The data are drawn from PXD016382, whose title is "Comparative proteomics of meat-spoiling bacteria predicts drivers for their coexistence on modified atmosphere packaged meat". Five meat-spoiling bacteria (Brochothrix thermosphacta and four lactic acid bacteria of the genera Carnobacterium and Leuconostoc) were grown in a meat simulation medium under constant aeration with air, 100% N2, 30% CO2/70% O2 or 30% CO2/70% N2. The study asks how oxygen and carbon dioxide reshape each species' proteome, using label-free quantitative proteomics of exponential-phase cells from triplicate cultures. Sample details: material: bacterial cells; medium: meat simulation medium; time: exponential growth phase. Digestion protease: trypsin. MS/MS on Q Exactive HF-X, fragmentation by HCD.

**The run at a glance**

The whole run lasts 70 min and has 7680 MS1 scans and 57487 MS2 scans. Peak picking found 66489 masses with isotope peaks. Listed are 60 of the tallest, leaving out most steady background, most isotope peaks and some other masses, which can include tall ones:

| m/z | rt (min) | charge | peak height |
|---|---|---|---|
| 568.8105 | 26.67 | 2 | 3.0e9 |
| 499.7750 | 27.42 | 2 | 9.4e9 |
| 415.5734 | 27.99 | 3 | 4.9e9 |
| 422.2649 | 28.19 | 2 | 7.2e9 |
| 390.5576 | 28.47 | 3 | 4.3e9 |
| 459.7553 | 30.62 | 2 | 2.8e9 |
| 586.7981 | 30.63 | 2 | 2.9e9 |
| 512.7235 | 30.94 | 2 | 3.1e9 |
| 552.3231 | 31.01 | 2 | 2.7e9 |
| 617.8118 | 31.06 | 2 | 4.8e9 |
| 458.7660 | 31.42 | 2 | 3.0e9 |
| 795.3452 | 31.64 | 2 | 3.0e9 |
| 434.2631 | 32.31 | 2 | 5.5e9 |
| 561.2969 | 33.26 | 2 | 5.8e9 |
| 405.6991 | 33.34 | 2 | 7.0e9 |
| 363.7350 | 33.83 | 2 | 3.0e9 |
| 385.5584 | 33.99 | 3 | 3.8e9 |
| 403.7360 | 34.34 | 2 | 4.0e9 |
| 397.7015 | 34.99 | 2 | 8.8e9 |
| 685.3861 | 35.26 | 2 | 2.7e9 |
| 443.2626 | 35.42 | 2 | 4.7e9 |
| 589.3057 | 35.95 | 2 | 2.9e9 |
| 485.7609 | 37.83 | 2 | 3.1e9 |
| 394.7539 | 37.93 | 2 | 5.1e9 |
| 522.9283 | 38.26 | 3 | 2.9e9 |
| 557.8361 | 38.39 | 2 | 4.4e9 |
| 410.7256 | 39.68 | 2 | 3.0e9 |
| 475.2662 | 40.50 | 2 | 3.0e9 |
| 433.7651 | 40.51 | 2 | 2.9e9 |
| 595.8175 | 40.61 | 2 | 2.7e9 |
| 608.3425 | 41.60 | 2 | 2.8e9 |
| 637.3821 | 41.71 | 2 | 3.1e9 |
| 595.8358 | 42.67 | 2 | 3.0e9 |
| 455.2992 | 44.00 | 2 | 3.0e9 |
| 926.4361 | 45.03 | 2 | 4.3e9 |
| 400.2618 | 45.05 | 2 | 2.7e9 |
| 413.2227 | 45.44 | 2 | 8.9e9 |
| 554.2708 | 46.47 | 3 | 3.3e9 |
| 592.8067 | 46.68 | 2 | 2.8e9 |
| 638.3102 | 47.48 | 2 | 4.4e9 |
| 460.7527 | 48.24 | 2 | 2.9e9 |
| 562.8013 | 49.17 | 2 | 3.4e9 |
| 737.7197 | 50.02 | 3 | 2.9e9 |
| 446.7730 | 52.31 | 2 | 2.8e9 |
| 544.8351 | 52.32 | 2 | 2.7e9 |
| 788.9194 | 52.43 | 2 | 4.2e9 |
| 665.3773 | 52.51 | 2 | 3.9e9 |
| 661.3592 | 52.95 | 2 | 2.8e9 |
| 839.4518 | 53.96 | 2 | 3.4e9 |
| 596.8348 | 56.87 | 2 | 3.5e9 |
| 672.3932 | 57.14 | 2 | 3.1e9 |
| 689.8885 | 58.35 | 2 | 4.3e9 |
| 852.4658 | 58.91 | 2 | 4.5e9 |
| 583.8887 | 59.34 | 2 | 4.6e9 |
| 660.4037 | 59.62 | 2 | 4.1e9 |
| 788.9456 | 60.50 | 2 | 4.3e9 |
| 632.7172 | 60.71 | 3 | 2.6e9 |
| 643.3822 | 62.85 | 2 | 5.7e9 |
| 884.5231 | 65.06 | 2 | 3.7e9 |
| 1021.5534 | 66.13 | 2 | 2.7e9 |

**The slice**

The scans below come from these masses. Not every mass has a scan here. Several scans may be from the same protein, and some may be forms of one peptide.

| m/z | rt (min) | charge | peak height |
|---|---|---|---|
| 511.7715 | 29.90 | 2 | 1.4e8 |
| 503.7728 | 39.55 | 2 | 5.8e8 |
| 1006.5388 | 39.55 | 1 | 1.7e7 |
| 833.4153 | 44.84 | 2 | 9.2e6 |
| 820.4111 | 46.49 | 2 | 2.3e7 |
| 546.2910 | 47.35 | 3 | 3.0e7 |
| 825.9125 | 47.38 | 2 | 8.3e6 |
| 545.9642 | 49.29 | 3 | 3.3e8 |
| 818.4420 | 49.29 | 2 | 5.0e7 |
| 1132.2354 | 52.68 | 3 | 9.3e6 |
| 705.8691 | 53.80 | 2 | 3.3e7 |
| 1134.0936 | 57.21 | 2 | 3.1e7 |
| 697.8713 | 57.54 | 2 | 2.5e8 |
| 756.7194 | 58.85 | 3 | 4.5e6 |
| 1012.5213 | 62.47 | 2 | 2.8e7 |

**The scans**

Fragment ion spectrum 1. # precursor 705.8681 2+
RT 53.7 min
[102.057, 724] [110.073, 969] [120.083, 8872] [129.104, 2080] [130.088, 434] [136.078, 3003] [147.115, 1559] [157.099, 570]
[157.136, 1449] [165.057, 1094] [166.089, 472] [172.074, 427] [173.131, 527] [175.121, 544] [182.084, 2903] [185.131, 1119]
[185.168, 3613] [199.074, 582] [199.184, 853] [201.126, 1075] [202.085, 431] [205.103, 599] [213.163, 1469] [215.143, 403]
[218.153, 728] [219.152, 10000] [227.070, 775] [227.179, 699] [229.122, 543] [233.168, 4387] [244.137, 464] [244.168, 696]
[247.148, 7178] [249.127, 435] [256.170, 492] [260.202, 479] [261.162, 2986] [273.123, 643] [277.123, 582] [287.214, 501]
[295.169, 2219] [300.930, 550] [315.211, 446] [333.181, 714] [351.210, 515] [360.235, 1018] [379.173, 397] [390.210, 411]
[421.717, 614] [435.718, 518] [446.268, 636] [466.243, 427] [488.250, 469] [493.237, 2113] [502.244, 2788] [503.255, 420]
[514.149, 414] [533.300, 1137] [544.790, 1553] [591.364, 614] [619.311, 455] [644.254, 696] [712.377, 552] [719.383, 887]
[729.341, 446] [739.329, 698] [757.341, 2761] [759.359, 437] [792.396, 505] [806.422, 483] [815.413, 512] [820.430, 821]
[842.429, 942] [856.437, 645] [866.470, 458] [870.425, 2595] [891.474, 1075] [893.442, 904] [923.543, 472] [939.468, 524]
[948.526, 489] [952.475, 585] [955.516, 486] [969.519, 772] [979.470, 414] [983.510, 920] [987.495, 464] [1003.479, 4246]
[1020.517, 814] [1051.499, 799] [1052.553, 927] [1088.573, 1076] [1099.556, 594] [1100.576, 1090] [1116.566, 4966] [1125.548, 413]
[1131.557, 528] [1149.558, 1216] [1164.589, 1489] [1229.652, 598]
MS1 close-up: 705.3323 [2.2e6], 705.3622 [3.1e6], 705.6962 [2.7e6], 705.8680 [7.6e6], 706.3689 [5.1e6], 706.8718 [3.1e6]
Proposed peptide: FVLSAGHGSM[Oxidation]LLY
Confidence: 0.98
From: Transketolase (tkt, A0A1D2K664)
Peak assignments: 110.073 (imm H); 120.083 (imm F); 136.078 (imm Y); 173.131 (internal LS-CO); 182.084 (y1); 185.168 (internal VL-CO); 199.184 (internal LL-CO); 201.126 (internal LS); 213.163 (internal VL); 219.152 (a2); 227.179 (internal LL); 247.148 (b2); 295.169 (y2); 360.235 (b3); 493.237 (b10-H2O++); 502.244 (b10++); 856.437 (b9); 1003.479 (b10); 1051.499 (y10); 1088.573 (a11); 1116.566 (b11); 1164.589 (y11); 1229.652 (b12)

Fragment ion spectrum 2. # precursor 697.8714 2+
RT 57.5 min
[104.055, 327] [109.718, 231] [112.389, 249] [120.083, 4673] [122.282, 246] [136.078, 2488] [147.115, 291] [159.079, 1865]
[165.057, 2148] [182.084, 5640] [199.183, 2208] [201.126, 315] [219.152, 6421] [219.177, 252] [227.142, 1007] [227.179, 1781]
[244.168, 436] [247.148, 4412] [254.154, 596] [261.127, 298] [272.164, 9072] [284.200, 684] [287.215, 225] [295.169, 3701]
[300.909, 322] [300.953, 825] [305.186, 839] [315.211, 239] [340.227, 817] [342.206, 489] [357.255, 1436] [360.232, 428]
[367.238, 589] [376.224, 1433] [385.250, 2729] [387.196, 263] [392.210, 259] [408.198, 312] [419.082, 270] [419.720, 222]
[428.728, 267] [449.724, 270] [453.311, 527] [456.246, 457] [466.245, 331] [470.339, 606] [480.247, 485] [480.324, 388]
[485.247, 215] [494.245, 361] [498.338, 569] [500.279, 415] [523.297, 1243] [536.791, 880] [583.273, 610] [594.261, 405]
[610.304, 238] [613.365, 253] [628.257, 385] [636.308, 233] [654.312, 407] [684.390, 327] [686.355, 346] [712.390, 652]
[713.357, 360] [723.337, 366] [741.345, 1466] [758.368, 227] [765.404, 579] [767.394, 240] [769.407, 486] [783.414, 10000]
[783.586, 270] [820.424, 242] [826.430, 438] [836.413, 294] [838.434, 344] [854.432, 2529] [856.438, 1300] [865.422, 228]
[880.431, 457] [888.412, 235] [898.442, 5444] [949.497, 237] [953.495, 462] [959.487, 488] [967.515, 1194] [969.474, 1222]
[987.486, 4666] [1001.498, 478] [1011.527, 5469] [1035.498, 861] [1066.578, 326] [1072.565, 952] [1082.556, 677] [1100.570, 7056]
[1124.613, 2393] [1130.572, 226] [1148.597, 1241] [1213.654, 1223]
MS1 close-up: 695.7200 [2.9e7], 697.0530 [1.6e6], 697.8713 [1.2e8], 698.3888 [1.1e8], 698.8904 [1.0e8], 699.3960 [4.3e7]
Against scan 1, the neutral mass is about 15.99 Da lighter. Shared peaks include that scan's b2, b3, b9, y1 and y2. Shifted by that mass, divided by the ion's charge: that scan's b10 to 987.486, b10++ to 494.245, b11 to 1100.570, b12 to 1213.654, y10 to 1035.498.
Proposed peptide: FVLSAGHGSMLLY
Confidence: 0.99
From: Transketolase (tkt, A0A1D2K664)
Peak assignments: 104.055 (imm M); 120.083 (imm F); 136.078 (imm Y); 182.084 (y1); 219.152 (a2); 247.148 (b2); 254.154 (internal LSA-H2O); 272.164 (internal LSA); 295.169 (y2); 360.232 (b3); 419.720 (b9-H2O++); 428.728 (b9++); 485.247 (b10-H2O++); 494.245 (b10++); 684.390 (a7); 712.390 (b7); 769.407 (b8); 820.424 (y7); 838.434 (b9-H2O); 856.438 (b9); 959.487 (a10); 969.474 (b10-H2O); 987.486 (b10); 1035.498 (y10); 1082.556 (b11-H2O); 1100.570 (b11); 1130.572 (y11-H2O); 1148.597 (y11); 1213.654 (b12)

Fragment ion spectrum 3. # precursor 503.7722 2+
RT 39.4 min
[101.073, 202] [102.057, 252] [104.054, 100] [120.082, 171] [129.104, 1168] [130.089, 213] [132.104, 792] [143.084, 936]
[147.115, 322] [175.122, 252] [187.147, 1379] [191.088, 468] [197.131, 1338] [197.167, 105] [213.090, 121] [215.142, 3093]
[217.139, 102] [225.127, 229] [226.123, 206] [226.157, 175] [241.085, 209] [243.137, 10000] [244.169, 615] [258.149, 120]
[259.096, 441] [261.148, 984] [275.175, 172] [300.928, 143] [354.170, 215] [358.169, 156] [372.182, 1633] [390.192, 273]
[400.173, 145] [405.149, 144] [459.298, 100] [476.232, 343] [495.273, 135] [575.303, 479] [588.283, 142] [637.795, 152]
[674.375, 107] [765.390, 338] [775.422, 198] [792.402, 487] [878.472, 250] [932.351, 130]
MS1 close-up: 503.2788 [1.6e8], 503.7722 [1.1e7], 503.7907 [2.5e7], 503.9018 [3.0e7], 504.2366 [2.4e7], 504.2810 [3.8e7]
Proposed peptide: TLSMDAIQK
Confidence: 0.99
From: Transketolase (tkt, A0A1D2K664)
Peak assignments: 101.073 (imm Q); 104.054 (imm M); 129.104 (y1-H2O); 130.089 (y1-NH3); 147.115 (y1); 187.147 (a2); 197.131 (b2-H2O); 215.142 (b2); 258.149 (y2-NH3); 275.175 (y2); 405.149 (internal SMDA); 459.298 (y4); 792.402 (y7)

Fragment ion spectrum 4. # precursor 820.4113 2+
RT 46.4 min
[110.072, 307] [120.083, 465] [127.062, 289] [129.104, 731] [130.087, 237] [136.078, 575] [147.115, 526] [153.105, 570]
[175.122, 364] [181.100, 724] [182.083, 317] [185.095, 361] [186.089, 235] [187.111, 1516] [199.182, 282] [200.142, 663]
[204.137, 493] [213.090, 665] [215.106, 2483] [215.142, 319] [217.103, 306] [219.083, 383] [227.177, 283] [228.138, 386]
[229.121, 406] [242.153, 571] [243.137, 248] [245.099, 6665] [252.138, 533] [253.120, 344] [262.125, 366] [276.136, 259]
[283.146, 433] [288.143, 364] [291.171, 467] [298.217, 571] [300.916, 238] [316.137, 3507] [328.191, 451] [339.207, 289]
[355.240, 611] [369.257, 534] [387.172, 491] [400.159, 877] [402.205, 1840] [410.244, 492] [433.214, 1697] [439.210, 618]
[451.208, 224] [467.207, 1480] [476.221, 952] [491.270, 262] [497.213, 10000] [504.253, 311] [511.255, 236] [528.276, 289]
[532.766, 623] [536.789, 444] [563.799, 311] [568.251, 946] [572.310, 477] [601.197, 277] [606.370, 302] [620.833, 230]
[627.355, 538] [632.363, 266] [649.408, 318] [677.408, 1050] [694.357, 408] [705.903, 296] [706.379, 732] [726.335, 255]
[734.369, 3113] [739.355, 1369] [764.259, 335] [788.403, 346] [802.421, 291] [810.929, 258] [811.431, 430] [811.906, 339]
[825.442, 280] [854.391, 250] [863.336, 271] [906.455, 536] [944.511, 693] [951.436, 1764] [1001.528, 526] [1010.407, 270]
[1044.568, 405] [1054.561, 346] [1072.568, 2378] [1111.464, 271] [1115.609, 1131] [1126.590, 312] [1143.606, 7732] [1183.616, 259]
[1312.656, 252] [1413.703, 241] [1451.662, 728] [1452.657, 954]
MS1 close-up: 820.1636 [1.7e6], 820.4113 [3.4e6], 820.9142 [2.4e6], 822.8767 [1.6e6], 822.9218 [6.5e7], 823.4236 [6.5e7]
Proposed peptide: ANSGHPGLPLGAAPM[Oxidation]AY
Confidence: 0.99
From: Transketolase (tkt, A0A1D2K664)
Peak assignments: 110.072 (imm H); 136.078 (imm Y); 182.083 (y1); 186.089 (b2); 242.153 (internal LGA); 253.120 (y2); 316.137 (internal APM[Oxidation]); 339.207 (internal PLGA); 387.172 (internal AAPM[Oxidation]); 400.159 (y3); 410.244 (internal PLGAA); 433.214 (y4-CH4SO); 439.210 (a5); 467.207 (b5); 497.213 (y4); 504.253 (y5-CH4SO); 528.276 (b12-NH3++); 536.789 (b12++); 563.799 (b13-NH3++); 568.251 (y5); 572.310 (b13++); 620.833 (b14++); 694.357 (b15++); 734.369 (b8); 811.906 (parent-NH3++); 906.455 (y9); 944.511 (b10); 1001.528 (b11); 1044.568 (a12); 1054.561 (b12-H2O); 1072.568 (b12); 1115.609 (a13); 1126.590 (b13-NH3); 1143.606 (b13)

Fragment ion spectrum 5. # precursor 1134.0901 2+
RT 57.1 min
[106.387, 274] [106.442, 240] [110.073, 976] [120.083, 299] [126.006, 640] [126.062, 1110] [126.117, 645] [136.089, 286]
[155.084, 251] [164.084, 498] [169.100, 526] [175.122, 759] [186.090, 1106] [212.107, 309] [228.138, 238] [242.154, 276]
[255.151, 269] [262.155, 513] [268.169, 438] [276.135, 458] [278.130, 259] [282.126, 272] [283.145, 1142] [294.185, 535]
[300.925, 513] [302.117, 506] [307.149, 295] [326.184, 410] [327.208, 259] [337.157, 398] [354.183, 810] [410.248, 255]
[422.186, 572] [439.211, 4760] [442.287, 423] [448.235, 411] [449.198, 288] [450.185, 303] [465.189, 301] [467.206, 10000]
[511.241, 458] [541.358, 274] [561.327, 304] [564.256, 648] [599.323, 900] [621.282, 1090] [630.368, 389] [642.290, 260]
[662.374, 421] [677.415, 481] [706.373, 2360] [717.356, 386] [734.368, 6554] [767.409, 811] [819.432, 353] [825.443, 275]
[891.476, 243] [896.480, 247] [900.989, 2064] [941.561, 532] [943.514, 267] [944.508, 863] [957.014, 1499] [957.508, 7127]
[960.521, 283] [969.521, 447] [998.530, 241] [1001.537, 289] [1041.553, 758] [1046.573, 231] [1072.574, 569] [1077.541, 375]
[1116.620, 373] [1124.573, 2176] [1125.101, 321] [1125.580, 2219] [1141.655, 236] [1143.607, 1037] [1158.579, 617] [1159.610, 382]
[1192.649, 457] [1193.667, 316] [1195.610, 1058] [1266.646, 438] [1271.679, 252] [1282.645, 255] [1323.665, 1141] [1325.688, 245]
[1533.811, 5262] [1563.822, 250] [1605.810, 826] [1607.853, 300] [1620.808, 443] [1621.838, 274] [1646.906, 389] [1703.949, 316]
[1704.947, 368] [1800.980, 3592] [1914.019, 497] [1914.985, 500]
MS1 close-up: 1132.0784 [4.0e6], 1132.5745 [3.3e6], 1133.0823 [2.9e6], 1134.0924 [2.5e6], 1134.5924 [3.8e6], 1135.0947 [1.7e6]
Against scan 4, this peptide measures about 627.36 Da heavier. The peaks in common include scan 4's b2, b5, b8, b10, b11, b12 and b13. Shifted by that mass: that scan's y4 to 1124.573 (y9 here), y5 to 1195.610 (y10 here), y9 to 1533.811 (y14 here).
Proposed peptide: ANSGHPGLPLGAAPMAYTLWSR
Confidence: 0.99
From: Transketolase (tkt, A0A1D2K664)
Peak assignments: 110.073 (imm H); 155.084 (internal PG); 169.100 (internal AP); 175.122 (y1); 186.090 (b2); 242.154 (internal LGA); 262.155 (y2); 268.169 (internal PGL); 282.126 (internal SGH); 410.248 (internal PLGAA); 439.211 (a5); 448.235 (y3); 449.198 (b5-H2O); 450.185 (b5-NH3); 467.206 (b5); 561.327 (y4); 564.256 (b6); 621.282 (b7); 662.374 (y5); 706.373 (a8); 734.368 (b8); 767.409 (y14++); 825.443 (y6); 896.480 (y7); 900.989 (y17++); 944.508 (b10); 960.521 (y18-H2O++); 969.521 (y18++); 1001.537 (b11); 1041.553 (y20++); 1072.574 (b12); 1124.573 (y9); 1125.580 (parent-NH3++); 1143.607 (b13); 1195.610 (y10); 1266.646 (y11); 1323.665 (y12); 1533.811 (y14); 1605.810 (b17); 1646.906 (y15); 1800.980 (y17)

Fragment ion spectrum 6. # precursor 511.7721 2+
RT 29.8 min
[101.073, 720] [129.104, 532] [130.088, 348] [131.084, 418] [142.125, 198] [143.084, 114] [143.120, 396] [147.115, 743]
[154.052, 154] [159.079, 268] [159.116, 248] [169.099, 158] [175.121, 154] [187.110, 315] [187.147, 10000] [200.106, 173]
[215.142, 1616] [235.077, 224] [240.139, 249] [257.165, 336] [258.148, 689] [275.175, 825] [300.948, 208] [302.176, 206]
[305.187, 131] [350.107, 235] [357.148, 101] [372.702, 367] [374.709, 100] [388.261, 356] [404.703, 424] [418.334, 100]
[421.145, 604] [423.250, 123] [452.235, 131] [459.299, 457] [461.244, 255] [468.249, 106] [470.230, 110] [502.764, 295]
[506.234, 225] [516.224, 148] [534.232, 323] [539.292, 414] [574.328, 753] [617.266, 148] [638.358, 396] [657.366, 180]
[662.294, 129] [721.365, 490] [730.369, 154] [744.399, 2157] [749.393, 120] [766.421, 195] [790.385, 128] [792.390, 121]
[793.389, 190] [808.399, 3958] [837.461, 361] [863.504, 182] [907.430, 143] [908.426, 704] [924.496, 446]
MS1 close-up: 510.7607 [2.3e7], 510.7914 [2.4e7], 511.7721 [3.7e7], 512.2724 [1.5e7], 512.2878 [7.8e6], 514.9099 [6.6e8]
Against scan 3, the neutral mass is about 16.00 Da heavier. Shared peaks include scan 3's b2, y1, y2 and y4. Shifted by that mass: that scan's y7 to 808.399.
Proposed peptide: TLSM[Oxidation]DAIQK
Confidence: 0.99
From: Transketolase (tkt, A0A1D2K664)
Peak assignments: 101.073 (imm Q); 129.104 (y1-H2O); 130.088 (y1-NH3); 147.115 (y1); 187.147 (a2); 215.142 (b2); 235.077 (internal SM[Oxidation]); 257.165 (y2-H2O); 258.148 (y2-NH3); 275.175 (y2); 302.176 (b3); 350.107 (internal SM[Oxidation]D); 372.702 (y7-CH4SO++); 388.261 (y3); 404.703 (y7++); 421.145 (internal SM[Oxidation]DA); 459.299 (y4); 461.244 (y8++); 502.764 (parent-H2O++); 574.328 (y5); 617.266 (b6-H2O); 657.366 (y6-CH4SO); 721.365 (y6); 744.399 (y7-CH4SO); 790.385 (y7-H2O); 808.399 (y7)
Likely interfering peptide: VSAQVAYASK [z=2] - 187.110 (b2); 305.187 (y3); 468.249 (y4); 539.292 (y5); 638.358 (y6); 766.421 (y7); 837.461 (y8); 924.496 (y9)

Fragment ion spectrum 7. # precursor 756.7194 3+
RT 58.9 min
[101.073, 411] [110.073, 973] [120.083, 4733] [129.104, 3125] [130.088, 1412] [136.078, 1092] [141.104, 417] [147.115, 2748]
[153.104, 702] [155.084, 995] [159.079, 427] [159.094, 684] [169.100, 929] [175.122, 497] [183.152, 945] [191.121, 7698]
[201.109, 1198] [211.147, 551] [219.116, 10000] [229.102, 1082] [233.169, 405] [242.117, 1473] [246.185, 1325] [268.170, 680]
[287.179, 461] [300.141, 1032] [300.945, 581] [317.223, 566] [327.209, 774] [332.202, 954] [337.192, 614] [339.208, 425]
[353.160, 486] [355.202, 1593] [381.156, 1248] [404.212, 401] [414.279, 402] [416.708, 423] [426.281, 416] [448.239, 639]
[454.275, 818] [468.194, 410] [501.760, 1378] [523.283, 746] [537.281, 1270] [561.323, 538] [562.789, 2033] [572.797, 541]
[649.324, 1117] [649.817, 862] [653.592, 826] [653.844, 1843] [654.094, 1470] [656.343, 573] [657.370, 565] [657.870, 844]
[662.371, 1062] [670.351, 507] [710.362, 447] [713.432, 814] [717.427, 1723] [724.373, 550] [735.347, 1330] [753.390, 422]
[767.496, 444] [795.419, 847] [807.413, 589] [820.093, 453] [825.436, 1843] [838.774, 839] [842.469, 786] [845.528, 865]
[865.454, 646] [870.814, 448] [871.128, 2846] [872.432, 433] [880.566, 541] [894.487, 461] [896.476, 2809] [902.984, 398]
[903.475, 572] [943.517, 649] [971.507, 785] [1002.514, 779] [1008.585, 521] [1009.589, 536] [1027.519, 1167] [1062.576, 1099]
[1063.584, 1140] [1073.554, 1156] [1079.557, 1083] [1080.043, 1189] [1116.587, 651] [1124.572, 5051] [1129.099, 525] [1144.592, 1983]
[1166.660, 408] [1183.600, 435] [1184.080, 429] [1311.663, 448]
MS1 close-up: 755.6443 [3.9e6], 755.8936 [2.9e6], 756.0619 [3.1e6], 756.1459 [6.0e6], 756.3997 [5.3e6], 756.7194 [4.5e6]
Relative to scan 5, this peptide measures about 0.97 Da heavier. The peaks in common include scan 5's y1, y3, y4, y5, y6, y7 and y9. Shifted by that mass: that scan's b8 to 735.347, b11 to 1002.514, b12 to 1073.554, b13 to 1144.592.
Proposed peptide: AN[Deamidated]SGHPGLPLGAAPMAYTLWSR
Confidence: 0.95
From: Transketolase (tkt, A0A1D2K664)
Peak assignments: 110.073 (imm H); 136.078 (imm Y); 159.079 (a2); 159.094 (imm W); 175.122 (y1); 268.170 (internal PGL); 300.141 (internal APM); 339.208 (internal PLGA); 404.212 (y6-H2O++); 416.708 (b9++); 448.239 (y3); 468.194 (b5); 501.760 (b11++); 537.281 (b12++); 561.323 (y4); 562.789 (y9++); 572.797 (b13++); 662.371 (y5); 710.362 (y13-NH3++); 735.347 (b8); 825.436 (y6); 896.476 (y7); 1002.514 (b11); 1027.519 (y8); 1073.554 (b12); 1124.572 (y9); 1144.592 (b13)

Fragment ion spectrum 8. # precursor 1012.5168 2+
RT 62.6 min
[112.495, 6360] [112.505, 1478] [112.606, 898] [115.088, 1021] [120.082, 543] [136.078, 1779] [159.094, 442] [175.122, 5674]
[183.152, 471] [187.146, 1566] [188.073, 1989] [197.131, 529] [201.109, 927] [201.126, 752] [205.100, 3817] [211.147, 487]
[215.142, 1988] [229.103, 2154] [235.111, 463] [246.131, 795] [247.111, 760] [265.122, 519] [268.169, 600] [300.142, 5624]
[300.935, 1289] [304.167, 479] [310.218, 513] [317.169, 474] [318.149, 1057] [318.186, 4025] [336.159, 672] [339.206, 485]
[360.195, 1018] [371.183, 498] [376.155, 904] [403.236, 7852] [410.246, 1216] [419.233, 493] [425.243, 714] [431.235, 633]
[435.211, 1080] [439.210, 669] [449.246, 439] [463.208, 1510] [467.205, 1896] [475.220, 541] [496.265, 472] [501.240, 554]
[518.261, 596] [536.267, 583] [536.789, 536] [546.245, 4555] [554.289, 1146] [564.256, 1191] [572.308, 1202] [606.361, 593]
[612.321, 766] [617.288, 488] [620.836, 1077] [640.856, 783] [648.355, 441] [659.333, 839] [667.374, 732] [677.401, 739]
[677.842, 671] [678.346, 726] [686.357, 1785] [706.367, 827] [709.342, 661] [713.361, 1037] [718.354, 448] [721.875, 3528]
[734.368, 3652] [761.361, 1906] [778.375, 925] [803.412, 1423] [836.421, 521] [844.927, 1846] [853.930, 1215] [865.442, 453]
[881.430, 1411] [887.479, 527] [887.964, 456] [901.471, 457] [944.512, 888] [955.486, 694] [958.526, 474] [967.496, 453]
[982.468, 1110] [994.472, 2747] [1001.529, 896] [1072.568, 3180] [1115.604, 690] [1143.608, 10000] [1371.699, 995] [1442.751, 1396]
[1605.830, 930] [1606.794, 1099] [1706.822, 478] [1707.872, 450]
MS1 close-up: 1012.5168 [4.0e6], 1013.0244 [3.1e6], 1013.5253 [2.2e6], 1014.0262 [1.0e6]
Relative to scan 5, the neutral mass is about 243.15 Da lighter. Recurring here: that scan's b5, b6, b8, b10, b11, b12, b13 and b17. Shifted by that mass: that scan's y4 to 318.186 (y2 here), y5 to 419.233 (y3 here), y9 to 881.430 (y7 here).
Proposed peptide: ANSGHPGLPLGAAPMAYTLW
Confidence: 0.99
From: Transketolase (tkt, A0A1D2K664)
Peak assignments: 136.078 (imm Y); 159.094 (imm W); 183.152 (internal LP-CO); 187.146 (internal TL-CO); 197.131 (internal TL-H2O); 201.109 (internal PM-CO); 205.100 (y1); 211.147 (internal LP); 215.142 (internal TL); 229.103 (internal PM); 235.111 (internal AY); 247.111 (internal YT-H2O); 265.122 (internal YT); 268.169 (internal PGL); 300.142 (internal APM); 318.149 (internal AYT-H2O); 318.186 (y2); 336.159 (internal AYT); 339.206 (internal PLGA); 410.246 (internal PLGAA); 419.233 (y3); 439.210 (a5); 449.246 (internal AYTL); 463.208 (internal PMAY); 467.205 (b5); 536.267 (a6); 536.789 (b12++); 546.245 (b6-H2O); 564.256 (b6); 572.308 (b13++); 612.321 (b14-NH3++); 620.836 (b14++); 677.842 (b15-NH3++); 678.346 (b15-NH3++ isotope); 686.357 (b15++); 713.361 (b16-NH3++); 721.875 (b16++); 734.368 (b8); 803.412 (b17++); 844.927 (b18-H2O++); 853.930 (b18++); 881.430 (y7); 901.471 (b19-H2O++); 944.512 (b10); 1001.529 (b11); 1072.568 (b12); 1115.604 (a13); 1143.608 (b13); 1371.699 (b15); 1442.751 (y14-H2O); 1605.830 (b17)

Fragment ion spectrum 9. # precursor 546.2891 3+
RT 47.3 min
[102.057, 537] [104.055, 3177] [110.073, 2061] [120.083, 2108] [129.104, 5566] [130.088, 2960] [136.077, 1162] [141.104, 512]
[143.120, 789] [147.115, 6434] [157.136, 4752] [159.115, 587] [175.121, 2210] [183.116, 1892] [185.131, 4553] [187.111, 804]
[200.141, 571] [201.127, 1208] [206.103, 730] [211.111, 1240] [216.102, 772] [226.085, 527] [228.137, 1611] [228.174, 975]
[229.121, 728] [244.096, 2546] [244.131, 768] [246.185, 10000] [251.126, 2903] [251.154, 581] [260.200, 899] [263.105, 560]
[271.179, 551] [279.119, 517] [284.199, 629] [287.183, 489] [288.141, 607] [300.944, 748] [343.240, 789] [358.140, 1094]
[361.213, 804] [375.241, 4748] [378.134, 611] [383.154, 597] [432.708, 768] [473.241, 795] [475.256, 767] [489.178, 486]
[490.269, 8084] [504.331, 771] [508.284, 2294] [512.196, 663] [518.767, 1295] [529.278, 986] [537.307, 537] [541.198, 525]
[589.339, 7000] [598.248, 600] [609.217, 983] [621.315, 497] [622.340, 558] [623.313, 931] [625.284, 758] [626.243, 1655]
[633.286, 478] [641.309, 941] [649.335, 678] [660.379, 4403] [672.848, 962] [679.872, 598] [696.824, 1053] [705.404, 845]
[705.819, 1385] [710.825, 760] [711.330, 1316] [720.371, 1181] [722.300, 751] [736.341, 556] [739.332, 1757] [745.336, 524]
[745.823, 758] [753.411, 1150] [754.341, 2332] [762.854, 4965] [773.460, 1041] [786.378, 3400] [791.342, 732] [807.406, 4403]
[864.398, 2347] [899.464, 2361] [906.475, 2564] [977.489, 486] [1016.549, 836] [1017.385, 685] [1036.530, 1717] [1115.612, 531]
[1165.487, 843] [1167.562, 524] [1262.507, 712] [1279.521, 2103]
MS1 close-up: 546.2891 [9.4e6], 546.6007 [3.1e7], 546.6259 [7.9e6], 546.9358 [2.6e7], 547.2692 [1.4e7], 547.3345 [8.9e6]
Proposed peptide: MFDKVDQLAVN[Deamidated]SIR
Confidence: 0.99
From: Transketolase (tkt, A0A1D2K664)
Peak assignments: 104.055 (imm M); 120.083 (imm F); 175.121 (y1); 251.126 (a2); 271.179 (y2-NH3); 279.119 (b2); 284.199 (internal LAV); 375.241 (y3); 432.708 (b7++); 473.241 (y4-NH3); 490.269 (y4); 589.339 (y5); 621.315 (b5); 660.379 (y6); 679.872 (y12++); 736.341 (b6); 753.411 (y13++); 773.460 (y7); 864.398 (b7); 977.489 (b8); 1016.549 (y9); 1115.612 (y10)

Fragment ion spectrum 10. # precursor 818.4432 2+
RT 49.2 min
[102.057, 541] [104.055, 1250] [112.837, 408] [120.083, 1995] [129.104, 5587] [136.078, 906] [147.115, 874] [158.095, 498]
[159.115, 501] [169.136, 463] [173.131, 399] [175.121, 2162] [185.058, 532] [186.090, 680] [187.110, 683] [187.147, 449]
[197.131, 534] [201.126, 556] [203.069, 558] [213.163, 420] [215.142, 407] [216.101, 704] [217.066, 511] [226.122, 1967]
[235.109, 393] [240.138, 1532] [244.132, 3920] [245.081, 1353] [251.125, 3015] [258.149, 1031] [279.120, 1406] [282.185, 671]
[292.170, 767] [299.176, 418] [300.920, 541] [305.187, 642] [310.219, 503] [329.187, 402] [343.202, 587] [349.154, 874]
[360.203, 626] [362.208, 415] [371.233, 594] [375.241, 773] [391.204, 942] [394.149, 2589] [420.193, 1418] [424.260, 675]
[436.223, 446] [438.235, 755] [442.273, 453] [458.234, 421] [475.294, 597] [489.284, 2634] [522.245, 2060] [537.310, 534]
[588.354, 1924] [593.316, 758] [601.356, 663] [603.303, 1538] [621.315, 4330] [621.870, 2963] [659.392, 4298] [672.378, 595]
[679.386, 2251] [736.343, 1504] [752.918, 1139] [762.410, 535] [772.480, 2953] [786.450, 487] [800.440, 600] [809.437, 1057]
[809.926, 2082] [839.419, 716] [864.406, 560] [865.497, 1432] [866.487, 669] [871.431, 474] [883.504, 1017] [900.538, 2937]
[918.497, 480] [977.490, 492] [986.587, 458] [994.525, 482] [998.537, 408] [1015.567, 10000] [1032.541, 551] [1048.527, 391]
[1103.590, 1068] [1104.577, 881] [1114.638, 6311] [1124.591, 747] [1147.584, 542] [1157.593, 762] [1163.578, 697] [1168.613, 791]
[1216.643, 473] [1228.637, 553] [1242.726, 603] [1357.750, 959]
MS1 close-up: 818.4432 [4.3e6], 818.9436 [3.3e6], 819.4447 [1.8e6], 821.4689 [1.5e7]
Relative to scan 9, the neutral mass is about 0.97 Da lighter. Recurring here: scan 9's b2, b5, b6, b7, b8, y1 and y3. Shifted by that mass: that scan's y4 to 489.284, y5 to 588.354, y6 to 659.392, y7 to 772.480, y9 to 1015.567.
Proposed peptide: MFDKVDQLAVNSIR
Confidence: 0.99
From: Transketolase (tkt, A0A1D2K664)
Peak assignments: 104.055 (imm M); 120.083 (imm F); 158.095 (y1-NH3); 173.131 (internal SI-CO); 175.121 (y1); 201.126 (internal SI); 244.132 (internal DK); 251.125 (a2); 279.120 (b2); 343.202 (internal DKV); 375.241 (y3); 391.204 (internal FDK); 394.149 (b3); 458.234 (internal DKVD); 489.284 (y4); 522.245 (b4); 588.354 (y5); 593.316 (a5); 603.303 (b5-H2O); 621.315 (b5); 621.870 (y11++); 659.392 (y6); 679.386 (y12++); 736.343 (b6); 752.918 (y13++); 772.480 (y7); 809.437 (parent-H2O++); 809.926 (parent-NH3++); 864.406 (b7); 883.504 (y8-NH3); 900.538 (y8); 977.490 (b8); 998.537 (y9-NH3); 1015.567 (y9); 1048.527 (b9); 1114.638 (y10); 1242.726 (y11); 1357.750 (y12)

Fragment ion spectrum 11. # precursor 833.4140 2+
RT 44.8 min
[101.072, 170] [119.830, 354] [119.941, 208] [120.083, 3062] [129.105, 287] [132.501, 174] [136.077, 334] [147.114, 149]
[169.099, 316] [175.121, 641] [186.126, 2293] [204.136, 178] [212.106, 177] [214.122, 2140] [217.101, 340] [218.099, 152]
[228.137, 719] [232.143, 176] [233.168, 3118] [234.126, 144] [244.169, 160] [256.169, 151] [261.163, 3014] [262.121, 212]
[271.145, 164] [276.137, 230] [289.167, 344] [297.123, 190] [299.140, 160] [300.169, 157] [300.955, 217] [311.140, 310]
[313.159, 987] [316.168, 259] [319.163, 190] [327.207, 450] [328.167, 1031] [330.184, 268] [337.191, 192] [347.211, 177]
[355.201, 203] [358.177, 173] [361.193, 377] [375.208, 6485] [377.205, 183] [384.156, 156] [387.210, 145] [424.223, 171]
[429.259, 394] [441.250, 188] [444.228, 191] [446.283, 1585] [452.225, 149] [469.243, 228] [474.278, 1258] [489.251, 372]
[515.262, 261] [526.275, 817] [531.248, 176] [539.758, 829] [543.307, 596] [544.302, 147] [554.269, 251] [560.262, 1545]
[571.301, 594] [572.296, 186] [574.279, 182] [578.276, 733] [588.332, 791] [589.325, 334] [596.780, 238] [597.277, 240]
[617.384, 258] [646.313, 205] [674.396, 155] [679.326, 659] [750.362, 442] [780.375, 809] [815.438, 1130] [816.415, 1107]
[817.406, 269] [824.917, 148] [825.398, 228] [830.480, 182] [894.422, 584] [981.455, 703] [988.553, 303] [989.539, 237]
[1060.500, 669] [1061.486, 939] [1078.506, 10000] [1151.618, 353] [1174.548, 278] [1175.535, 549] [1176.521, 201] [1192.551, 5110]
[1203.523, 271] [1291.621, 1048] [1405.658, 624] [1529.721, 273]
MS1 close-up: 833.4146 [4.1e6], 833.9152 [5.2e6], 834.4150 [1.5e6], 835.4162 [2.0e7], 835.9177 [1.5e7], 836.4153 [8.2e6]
Proposed peptide: FLNVNPSNTTW[Oxidation]SNR
Confidence: 0.75
From: Transketolase (tkt, A0A1D2K664), if the peptide is right
Peak assignments: 120.083 (imm F); 175.121 (y1); 186.126 (internal NV-CO); 212.106 (internal NP); 214.122 (internal NV); 228.137 (internal LN); 233.168 (a2); 261.163 (b2); 289.167 (y2); 299.140 (internal NPS); 327.207 (internal LNV); 328.167 (internal NVN); 347.211 (a3); 358.177 (b3-NH3); 375.208 (b3); 441.250 (internal LNVN); 446.283 (a4); 474.278 (b4); 531.248 (y9-NH3++); 539.758 (y9++); 560.262 (y4-H2O); 571.301 (b5-NH3); 578.276 (y4); 596.780 (y10++); 597.277 (y10++ isotope); 646.313 (y11++); 679.326 (y5); 780.375 (y6); 894.422 (y7); 981.455 (y8); 1060.500 (y9-H2O); 1061.486 (y9-NH3); 1078.506 (y9); 1174.548 (y10-H2O); 1175.535 (y10-NH3); 1192.551 (y10); 1291.621 (y11); 1405.658 (y12)

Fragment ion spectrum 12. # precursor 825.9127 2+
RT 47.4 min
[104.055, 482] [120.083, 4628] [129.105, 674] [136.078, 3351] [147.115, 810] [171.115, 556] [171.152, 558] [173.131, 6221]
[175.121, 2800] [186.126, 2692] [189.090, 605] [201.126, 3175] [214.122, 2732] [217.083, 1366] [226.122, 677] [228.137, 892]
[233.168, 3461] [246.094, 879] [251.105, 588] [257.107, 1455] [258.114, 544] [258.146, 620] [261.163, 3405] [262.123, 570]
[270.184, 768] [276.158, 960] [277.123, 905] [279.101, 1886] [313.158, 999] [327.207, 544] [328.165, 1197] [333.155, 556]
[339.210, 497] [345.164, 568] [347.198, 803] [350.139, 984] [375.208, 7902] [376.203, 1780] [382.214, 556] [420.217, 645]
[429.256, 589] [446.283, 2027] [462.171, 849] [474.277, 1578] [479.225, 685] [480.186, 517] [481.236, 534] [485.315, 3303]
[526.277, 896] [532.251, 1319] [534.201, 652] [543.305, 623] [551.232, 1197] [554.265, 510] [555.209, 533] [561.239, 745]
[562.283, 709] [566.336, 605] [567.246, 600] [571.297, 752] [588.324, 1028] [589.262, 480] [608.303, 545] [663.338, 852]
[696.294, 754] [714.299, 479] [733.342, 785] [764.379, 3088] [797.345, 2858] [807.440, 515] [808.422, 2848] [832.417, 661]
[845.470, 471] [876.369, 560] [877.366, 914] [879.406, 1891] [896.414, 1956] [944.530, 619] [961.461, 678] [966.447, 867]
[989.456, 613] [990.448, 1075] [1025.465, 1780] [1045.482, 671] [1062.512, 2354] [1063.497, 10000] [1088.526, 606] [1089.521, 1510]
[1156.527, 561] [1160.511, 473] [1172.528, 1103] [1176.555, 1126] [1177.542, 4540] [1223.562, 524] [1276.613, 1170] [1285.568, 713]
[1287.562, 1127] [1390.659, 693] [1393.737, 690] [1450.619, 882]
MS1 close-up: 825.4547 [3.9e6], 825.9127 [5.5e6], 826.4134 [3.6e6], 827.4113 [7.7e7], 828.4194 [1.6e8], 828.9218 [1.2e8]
Proposed peptide: FLNVNPSN[Deamidated]TTWSNR
Confidence: 0.99
From: Transketolase (tkt, A0A1D2K664)
Peak assignments: 120.083 (imm F); 175.121 (y1); 233.168 (a2); 261.163 (b2); 327.207 (internal LNV); 328.165 (internal NVN); 375.208 (b3); 376.203 (y3); 446.283 (a4); 474.277 (b4); 532.251 (y9++); 562.283 (y4); 571.297 (b5-NH3); 588.324 (b5); 663.338 (y5); 764.379 (y6); 879.406 (y7); 966.447 (y8); 1045.482 (y9-H2O); 1063.497 (y9); 1160.511 (y10-NH3); 1177.542 (y10); 1276.613 (y11); 1390.659 (y12)

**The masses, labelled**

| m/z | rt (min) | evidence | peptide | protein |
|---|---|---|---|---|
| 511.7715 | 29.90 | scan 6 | TLSM[Oxidation]DAIQK | tkt |
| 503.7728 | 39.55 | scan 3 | TLSMDAIQK | tkt |
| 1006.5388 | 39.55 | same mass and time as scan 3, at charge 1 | TLSMDAIQK | tkt |
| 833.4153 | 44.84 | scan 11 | FLNVNPSNTTW[Oxidation]SNR (uncertain) | tkt, if the peptide is right |
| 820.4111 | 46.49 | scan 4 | ANSGHPGLPLGAAPM[Oxidation]AY | tkt |
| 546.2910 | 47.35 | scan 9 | MFDKVDQLAVN[Deamidated]SIR | tkt |
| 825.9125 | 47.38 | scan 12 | FLNVNPSN[Deamidated]TTWSNR | tkt |
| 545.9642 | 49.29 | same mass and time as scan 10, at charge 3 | MFDKVDQLAVNSIR | tkt |
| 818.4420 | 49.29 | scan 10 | MFDKVDQLAVNSIR | tkt |
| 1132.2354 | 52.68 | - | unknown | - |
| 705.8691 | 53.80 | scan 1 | FVLSAGHGSM[Oxidation]LLY | tkt |
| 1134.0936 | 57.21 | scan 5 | ANSGHPGLPLGAAPMAYTLWSR | tkt |
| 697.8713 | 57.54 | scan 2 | FVLSAGHGSMLLY | tkt |
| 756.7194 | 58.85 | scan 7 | AN[Deamidated]SGHPGLPLGAAPMAYTLWSR | tkt |
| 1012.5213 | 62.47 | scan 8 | ANSGHPGLPLGAAPMAYTLW | tkt |

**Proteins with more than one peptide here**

- Scans 1, 2, 3, 4, 5, 6, 7, 8, 9, 10 and 12: 7 peptides of Transketolase (tkt, A0A1D2K664). These scans cover residues 1-59 and 62-74 of its 663 residues. Scan 11 may belong here too.